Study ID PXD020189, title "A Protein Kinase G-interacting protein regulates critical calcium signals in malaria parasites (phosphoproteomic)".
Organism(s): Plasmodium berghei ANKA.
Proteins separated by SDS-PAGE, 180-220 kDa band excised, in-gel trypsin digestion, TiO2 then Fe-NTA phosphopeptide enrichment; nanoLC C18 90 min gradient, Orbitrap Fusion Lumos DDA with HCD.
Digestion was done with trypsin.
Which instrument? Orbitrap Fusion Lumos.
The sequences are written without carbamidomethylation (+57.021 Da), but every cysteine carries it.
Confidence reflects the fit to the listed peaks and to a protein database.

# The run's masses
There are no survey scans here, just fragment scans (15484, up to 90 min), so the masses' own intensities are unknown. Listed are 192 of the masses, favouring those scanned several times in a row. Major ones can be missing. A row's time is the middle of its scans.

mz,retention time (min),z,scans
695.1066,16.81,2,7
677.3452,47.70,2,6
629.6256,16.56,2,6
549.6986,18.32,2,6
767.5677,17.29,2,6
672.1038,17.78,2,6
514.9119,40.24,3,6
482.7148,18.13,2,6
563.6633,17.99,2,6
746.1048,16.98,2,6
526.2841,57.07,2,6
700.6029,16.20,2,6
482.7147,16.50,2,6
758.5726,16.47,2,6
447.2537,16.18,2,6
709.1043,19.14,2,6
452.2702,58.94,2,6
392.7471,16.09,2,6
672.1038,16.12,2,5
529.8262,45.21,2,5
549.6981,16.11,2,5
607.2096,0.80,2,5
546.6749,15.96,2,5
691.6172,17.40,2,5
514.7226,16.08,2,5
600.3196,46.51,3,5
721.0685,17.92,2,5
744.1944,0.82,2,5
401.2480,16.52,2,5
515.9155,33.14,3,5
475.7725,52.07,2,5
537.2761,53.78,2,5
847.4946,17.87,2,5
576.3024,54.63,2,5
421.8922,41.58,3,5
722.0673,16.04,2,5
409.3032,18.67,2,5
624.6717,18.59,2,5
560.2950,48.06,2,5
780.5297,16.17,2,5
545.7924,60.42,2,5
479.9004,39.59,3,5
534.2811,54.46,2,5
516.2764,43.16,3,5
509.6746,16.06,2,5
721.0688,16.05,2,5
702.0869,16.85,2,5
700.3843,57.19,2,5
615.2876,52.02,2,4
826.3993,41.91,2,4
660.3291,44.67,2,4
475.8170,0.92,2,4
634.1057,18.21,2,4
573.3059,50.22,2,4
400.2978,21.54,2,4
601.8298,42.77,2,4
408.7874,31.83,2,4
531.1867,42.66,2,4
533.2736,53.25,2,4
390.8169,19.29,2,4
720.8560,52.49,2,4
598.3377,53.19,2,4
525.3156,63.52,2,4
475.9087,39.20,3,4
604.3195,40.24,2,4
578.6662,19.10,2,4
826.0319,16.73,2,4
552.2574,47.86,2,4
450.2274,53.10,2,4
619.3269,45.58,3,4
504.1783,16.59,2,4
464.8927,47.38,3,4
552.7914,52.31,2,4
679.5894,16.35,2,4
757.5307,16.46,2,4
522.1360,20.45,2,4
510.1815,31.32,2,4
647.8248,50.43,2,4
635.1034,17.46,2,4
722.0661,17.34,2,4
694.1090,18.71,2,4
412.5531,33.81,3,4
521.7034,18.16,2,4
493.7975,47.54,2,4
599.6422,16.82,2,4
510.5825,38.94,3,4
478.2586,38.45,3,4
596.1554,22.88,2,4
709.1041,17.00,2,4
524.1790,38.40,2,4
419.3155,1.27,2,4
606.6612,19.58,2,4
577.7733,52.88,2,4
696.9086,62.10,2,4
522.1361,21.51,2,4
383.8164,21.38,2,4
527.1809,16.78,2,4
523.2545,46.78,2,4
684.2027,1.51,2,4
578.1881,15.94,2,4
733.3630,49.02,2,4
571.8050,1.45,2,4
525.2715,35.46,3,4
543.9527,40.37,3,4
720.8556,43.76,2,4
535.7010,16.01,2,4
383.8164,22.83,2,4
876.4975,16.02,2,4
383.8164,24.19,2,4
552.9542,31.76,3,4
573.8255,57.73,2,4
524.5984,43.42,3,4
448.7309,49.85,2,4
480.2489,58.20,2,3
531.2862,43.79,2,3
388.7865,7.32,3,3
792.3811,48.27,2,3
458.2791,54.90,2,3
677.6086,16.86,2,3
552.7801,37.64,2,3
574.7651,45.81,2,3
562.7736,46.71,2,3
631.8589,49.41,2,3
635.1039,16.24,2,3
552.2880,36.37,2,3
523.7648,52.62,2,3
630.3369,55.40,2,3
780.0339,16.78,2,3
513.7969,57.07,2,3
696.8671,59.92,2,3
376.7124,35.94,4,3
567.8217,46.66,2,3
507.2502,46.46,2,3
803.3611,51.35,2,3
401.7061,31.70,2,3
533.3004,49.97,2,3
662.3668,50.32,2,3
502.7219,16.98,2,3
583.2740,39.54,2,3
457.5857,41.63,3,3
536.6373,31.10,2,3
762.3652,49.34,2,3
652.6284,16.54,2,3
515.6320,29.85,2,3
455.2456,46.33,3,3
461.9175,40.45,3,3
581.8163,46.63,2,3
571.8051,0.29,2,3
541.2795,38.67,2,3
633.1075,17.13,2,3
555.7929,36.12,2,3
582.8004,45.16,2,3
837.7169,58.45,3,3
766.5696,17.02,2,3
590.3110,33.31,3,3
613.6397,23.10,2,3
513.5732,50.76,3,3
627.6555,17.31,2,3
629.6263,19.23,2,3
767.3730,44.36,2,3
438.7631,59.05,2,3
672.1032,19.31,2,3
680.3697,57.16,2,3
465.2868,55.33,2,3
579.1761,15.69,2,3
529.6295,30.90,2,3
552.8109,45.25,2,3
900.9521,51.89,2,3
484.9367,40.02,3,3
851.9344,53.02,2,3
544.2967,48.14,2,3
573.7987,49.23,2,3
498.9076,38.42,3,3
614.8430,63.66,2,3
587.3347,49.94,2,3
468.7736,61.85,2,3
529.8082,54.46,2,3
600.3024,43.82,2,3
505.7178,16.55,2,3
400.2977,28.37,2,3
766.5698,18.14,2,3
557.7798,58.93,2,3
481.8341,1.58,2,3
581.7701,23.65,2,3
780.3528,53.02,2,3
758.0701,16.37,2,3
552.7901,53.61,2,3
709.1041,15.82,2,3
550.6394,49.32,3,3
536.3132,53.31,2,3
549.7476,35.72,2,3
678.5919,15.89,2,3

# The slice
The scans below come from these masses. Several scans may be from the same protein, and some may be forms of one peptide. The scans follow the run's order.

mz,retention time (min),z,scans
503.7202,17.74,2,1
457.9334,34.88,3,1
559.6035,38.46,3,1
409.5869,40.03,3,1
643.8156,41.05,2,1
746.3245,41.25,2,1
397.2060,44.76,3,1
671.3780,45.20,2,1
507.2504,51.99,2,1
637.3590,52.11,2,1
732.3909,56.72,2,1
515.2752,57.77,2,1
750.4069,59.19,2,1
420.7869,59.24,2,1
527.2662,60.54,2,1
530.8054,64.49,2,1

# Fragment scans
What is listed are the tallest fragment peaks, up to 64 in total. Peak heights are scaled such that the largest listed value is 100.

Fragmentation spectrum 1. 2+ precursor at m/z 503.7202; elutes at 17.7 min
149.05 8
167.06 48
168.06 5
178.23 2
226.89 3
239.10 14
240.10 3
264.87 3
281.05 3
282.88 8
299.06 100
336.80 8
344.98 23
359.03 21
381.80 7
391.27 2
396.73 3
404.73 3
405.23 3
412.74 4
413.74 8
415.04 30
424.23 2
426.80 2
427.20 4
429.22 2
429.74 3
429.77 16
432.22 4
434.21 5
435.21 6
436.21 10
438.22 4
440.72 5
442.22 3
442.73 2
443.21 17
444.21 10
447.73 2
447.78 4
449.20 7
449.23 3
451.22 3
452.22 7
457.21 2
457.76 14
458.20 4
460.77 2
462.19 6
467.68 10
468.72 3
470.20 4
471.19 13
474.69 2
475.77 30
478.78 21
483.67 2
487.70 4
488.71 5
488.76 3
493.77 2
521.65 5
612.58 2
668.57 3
Ions assigned: no assignments
Call: none found

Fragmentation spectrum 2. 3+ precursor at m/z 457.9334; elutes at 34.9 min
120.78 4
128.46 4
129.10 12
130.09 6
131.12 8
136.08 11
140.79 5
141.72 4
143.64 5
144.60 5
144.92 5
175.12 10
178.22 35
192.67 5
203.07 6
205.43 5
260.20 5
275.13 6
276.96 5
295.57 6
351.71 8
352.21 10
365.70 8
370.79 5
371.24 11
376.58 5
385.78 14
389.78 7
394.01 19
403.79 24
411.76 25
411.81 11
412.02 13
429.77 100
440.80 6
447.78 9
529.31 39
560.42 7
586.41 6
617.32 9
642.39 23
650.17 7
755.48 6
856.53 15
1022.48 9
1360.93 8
Ions assigned: y(1) = 175.12, b(6) 2+ = 365.70, y(3) = 371.24, y(5) = 529.31, b(5) = 617.32, y(6) = 642.39, y(7) = 755.48, y(8) = 856.53
Call: IQHHTLLASPVR
Match confidence: 99%
From: Alpha-2-macroglobulin (A2M, Q7SIH1, Bos taurus), a common contaminant

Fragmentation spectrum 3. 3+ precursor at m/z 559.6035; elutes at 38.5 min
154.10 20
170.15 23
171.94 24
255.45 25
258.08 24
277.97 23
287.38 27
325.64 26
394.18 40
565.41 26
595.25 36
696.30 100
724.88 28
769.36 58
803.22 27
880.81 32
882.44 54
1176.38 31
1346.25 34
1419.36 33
Ions assigned: y(3) = 394.18, y(5) = 595.25, y(6) = 696.30, b(6) = 769.36, b(7) = 882.44
Call: FSNKYEIVTNSCSK
Match confidence: 90%
From: Cilia- and flagella-associated protein 251 (PBANKA_0415800, A0A509AHX3)

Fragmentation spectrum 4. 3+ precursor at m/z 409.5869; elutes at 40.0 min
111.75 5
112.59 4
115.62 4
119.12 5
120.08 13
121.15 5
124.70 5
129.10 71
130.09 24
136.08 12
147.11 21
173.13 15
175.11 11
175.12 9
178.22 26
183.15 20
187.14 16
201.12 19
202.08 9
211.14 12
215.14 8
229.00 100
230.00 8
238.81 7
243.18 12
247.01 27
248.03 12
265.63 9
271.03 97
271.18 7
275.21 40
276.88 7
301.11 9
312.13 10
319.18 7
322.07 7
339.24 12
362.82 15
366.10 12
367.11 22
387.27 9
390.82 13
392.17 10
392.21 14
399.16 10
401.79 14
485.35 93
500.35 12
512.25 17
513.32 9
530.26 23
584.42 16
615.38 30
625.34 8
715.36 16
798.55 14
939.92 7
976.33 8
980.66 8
Ions assigned: y(1)-H2O = 129.10, y(1)-NH3 = 130.09, y(1) = 147.11, a(2) = 173.13, b(2) = 201.12, y(4) 2+ = 243.18, y(2) = 275.21, int. PIK = 339.24, y(4) = 485.35, b(5)-H2O = 512.25, b(5) = 530.26, y(5) = 584.42, y(7) = 798.55
Call: LSNNTLVPIKK
Match confidence: 99%
From: Cilia- and flagella-associated protein 251 (PBANKA_0415800, A0A509AHX3)

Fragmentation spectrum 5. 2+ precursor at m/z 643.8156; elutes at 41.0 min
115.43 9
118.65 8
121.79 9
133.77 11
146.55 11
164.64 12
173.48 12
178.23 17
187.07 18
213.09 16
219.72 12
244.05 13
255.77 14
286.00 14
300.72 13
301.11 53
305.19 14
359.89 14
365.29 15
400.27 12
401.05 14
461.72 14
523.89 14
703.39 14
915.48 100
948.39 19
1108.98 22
Ions assigned: b(2) = 187.07, b(3) = 301.11, y(6) = 703.39, y(8) = 915.48
Call: GENAPDESINLK
Match confidence: 90%
From: Cilia- and flagella-associated protein 251 (PBANKA_0415800, A0A509AHX3)

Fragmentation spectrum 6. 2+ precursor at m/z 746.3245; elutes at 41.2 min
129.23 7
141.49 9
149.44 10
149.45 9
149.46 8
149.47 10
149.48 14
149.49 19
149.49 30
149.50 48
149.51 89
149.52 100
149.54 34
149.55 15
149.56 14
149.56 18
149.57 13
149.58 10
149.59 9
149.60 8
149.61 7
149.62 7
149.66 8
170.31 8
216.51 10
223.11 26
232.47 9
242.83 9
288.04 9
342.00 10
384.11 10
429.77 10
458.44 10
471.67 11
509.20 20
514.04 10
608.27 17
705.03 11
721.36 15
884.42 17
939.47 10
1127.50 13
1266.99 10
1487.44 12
Ions assigned: a(2) = 223.11, y(4) = 509.20, y(5) = 608.27, y(6) = 721.36, y(7) = 884.42, y(9) = 1127.50
Call: SYNNEYIVSCDK
Match confidence: 90%
From: Cilia- and flagella-associated protein 251 (PBANKA_0415800, A0A509AHX3)

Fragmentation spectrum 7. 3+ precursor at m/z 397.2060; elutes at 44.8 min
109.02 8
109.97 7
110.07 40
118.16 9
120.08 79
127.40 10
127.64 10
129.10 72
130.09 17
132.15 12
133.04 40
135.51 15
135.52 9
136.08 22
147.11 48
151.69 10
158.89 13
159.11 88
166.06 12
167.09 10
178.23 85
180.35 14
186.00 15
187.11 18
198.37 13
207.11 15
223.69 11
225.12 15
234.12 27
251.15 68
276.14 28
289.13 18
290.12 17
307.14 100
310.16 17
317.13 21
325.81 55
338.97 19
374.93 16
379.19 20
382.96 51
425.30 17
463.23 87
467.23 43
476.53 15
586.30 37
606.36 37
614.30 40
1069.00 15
Ions assigned: imm H = 110.07, imm F = 120.08, y(1)-H2O = 129.10, y(1)-NH3 = 130.09, imm C(cam) = 133.04, y(1) = 147.11, b(2) = 251.15, y(2)-H2O = 289.13, y(2)-NH3 = 290.12, y(2) = 307.14, int. GVC = 317.13, y(4) = 463.23, b(4) = 467.23, a(5) = 586.30, b(5) = 614.30
Call: LHTDFIGVCK
Match confidence: 99%
From: Uncharacterized protein (PBANKA_0616900, A0A509AH83)

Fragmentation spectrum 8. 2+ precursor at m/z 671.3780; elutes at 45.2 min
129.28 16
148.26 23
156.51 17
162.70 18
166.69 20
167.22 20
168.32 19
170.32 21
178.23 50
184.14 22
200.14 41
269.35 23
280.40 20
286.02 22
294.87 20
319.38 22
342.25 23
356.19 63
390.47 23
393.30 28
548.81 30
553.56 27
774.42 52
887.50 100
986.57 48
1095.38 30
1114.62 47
Ions assigned: a(2) = 200.14, b(3) = 356.19, y(9)-H2O 2+ = 548.81, y(6) = 774.42, y(7) = 887.50, y(8) = 986.57, y(9) = 1114.62
Call: NLQVLINDEKR
Match confidence: 90%
From: Uncharacterized protein (PBANKA_0939300, A0A509AM93)

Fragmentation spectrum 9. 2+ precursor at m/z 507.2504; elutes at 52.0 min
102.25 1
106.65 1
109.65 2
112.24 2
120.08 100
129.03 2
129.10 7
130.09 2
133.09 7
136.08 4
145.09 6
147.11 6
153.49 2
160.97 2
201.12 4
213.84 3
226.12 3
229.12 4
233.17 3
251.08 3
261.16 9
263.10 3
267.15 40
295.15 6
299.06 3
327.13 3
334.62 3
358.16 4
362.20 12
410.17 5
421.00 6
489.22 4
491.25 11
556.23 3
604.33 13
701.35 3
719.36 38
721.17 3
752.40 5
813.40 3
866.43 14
Ions assigned: imm F = 120.08, y(1)-H2O = 129.10, y(1)-NH3 = 130.09, y(1) = 147.11, int. DI-CO = 201.12, int. DI = 229.12, y(2) = 261.16, int. FD = 263.10, a(2) = 267.15, b(2) = 295.15, int. DIE = 358.16, y(3) = 362.20, b(3) = 410.17, y(4) = 491.25, y(5) = 604.33, y(6)-H2O = 701.35, y(6) = 719.36, y(7) = 866.43
Call: FFDIETNK
Match confidence: 99%
From: Cilia- and flagella-associated protein 251 (PBANKA_0415800, A0A509AHX3)

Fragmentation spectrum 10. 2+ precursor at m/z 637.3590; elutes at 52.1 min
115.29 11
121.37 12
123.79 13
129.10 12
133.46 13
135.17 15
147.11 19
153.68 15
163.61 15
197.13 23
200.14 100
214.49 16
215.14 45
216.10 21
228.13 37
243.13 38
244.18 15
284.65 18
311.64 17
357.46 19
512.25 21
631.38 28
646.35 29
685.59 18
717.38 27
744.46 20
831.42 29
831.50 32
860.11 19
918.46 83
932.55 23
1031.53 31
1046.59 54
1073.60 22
Ions assigned: y(1)-H2O = 129.10, y(1) = 147.11, a(2) = 200.14, b(2) = 228.13, b(5)-H2O = 512.25, y(6) = 631.38, y(7) = 744.46, y(8) = 831.50, y(9) = 932.55, y(10) = 1046.59
Call: NLNTSIASNIVK
Match confidence: 99%
From: Uncharacterized protein (PBANKA_0300600, A0A509AF01)
Probably mixed in: ELISNAADALEK, charge 2, m/z 637.34; its peaks: b(2) = 243.13, y(6) = 646.35, y(7) = 717.38, y(8) = 831.42, y(9) = 918.46, y(10) = 1031.53

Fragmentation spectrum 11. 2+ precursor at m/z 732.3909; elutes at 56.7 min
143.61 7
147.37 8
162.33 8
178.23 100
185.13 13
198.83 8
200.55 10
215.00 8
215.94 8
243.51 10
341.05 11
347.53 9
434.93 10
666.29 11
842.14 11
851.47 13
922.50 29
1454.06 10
Ions assigned: b(2) = 185.13, y(7) = 851.47, y(8) = 922.50
Call: LAEDIAYNNLSLK
Match confidence: 90%
From: Proteasome activator complex subunit 4, putative (PBANKA_1425400, A0A509B022)

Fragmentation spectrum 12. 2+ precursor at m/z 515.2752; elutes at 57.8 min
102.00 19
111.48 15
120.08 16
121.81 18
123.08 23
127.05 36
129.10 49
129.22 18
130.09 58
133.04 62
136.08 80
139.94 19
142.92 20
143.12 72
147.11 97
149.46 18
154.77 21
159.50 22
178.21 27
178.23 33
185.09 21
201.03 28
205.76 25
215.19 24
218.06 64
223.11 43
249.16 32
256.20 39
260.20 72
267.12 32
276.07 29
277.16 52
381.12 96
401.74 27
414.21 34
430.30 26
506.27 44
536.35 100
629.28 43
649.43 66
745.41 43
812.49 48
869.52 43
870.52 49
Ions assigned: y(1)-H2O = 129.10, y(1)-NH3 = 130.09, a(1) = 133.04, imm Y = 136.08, y(1) = 147.11, b(2) = 218.06, int. YI-CO = 249.16, y(2) = 260.20, int. YI = 277.16, b(3) = 381.12, parent-H2O 2+ = 506.27, y(4) = 536.35, y(5) = 649.43, y(6) = 812.49, y(7) = 869.52
Call: CGYIYLIK
Match confidence: 99%
From: Cilia- and flagella-associated protein 251 (PBANKA_0415800, A0A509AHX3)

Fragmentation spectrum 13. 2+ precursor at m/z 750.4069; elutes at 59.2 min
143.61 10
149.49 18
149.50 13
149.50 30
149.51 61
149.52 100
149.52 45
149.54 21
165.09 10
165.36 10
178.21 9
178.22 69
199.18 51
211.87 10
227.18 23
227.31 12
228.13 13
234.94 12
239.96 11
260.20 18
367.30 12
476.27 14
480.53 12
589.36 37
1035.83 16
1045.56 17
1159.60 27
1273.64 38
Ions assigned: a(2) = 199.18, b(2) = 227.18, y(2) = 260.20, y(4) = 476.27, y(5) = 589.36, y(9) = 1045.56, y(10) = 1159.60, y(11) = 1273.64
Call: IINNNDNILTDLK
Match confidence: 99%
From: Cilia- and flagella-associated protein 251 (PBANKA_0415800, A0A509AHX3)

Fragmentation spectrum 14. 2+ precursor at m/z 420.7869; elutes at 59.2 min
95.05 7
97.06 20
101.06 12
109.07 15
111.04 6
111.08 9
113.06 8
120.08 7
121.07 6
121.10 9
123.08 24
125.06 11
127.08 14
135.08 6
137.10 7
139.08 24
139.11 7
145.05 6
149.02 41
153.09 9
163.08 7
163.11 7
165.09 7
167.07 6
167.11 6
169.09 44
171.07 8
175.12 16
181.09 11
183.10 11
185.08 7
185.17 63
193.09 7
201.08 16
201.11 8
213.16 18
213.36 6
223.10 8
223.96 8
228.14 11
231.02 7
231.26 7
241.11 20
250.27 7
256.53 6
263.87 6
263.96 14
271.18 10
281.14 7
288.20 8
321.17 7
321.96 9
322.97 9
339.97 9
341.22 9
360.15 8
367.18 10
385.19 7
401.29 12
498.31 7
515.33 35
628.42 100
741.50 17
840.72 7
Ions assigned: y(1) = 175.12, a(2) = 185.17, b(2) = 213.16, y(2)-NH3 = 271.18, y(2) = 288.20, int. IIN = 341.22, y(3) = 401.29, y(4)-NH3 = 498.31, y(4) = 515.33, y(5) = 628.42, y(6) = 741.50
Call: VIINILR
Match confidence: 90%
From: Proteasome activator complex subunit 4, putative (PBANKA_1425400, A0A509B022)

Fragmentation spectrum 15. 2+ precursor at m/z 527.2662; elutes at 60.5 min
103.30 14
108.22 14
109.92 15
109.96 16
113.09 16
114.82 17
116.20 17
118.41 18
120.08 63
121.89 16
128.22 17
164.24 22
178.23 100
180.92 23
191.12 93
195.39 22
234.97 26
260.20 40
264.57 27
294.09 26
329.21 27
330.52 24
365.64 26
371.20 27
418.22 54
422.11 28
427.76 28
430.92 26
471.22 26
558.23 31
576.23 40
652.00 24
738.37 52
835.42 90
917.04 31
Ions assigned: imm F = 120.08, a(2) = 191.12, y(2) = 260.20, y(7) 2+ = 418.22, int. PTFDD = 576.23, y(6) = 738.37, y(7) = 835.42
Call: AFPTFDDLK
Match confidence: 90%
From: DNA repair protein RAD2, putative (PBANKA_0303700, A0A509AFL4)

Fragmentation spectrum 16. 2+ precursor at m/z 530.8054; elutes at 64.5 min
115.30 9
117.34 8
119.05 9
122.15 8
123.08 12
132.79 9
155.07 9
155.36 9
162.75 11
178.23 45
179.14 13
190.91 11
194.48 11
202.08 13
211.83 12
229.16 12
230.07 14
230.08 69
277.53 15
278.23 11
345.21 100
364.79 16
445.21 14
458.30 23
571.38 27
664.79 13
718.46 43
Ions assigned: a(2) = 202.08, b(2) = 230.08, y(3) = 345.21, y(4) = 458.30, y(5) = 571.38, y(6) = 718.46
Call: DNIFILPTK
Match confidence: 99%
From: Uncharacterized protein (PBANKA_0616900, A0A509AH83)

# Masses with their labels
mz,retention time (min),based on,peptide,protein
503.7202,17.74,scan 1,unlabelled,-
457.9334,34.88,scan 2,IQHHTLLASPVR,"A2M of Bos taurus, a contaminant"
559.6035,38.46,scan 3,FSNKYEIVTNSCSK,Cilia- and flagella-associated protein 251 (A0A509AHX3)
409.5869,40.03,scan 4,LSNNTLVPIKK,Cilia- and flagella-associated protein 251 (A0A509AHX3)
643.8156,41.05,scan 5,GENAPDESINLK,Cilia- and flagella-associated protein 251 (A0A509AHX3)
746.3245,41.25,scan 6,SYNNEYIVSCDK,Cilia- and flagella-associated protein 251 (A0A509AHX3)
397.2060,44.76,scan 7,LHTDFIGVCK,Uncharacterized protein (A0A509AH83)
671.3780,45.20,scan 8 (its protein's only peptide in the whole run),NLQVLINDEKR,Uncharacterized protein (A0A509AM93) (rests on one peptide)
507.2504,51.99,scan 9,FFDIETNK,Cilia- and flagella-associated protein 251 (A0A509AHX3)
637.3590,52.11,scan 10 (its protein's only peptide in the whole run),NLNTSIASNIVK,Uncharacterized protein (A0A509AF01) (rests on one peptide)
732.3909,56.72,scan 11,LAEDIAYNNLSLK,"Proteasome activator complex subunit 4, putative (A0A509B022)"
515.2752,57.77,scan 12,CGYIYLIK,Cilia- and flagella-associated protein 251 (A0A509AHX3)
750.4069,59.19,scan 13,IINNNDNILTDLK,Cilia- and flagella-associated protein 251 (A0A509AHX3)
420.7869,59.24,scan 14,VIINILR,"Proteasome activator complex subunit 4, putative (A0A509B022)"
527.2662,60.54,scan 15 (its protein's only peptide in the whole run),AFPTFDDLK,"DNA repair protein RAD2, putative (A0A509AFL4) (rests on one peptide)"
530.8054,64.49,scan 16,DNIFILPTK,Uncharacterized protein (A0A509AH83)

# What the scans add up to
- Scans 3, 4, 5, 6, 9, 12 and 13: 7 peptides of Cilia- and flagella-associated protein 251 (PBANKA_0415800, A0A509AHX3). These scans cover residues 3-14, 73-84, 95-105, 241-254, 555-562, 629-641 and 712-719 of its 1111 residues.
- Scans 7 and 16: 2 peptides of Uncharacterized protein (PBANKA_0616900, A0A509AH83). These scans cover residues 39-47 and 516-525 of its 1340 residues.
- Scans 11 and 14: 2 peptides of Proteasome activator complex subunit 4, putative (PBANKA_1425400, A0A509B022). These scans cover residues 1153-1165 and 1612-1618 of its 2434 residues.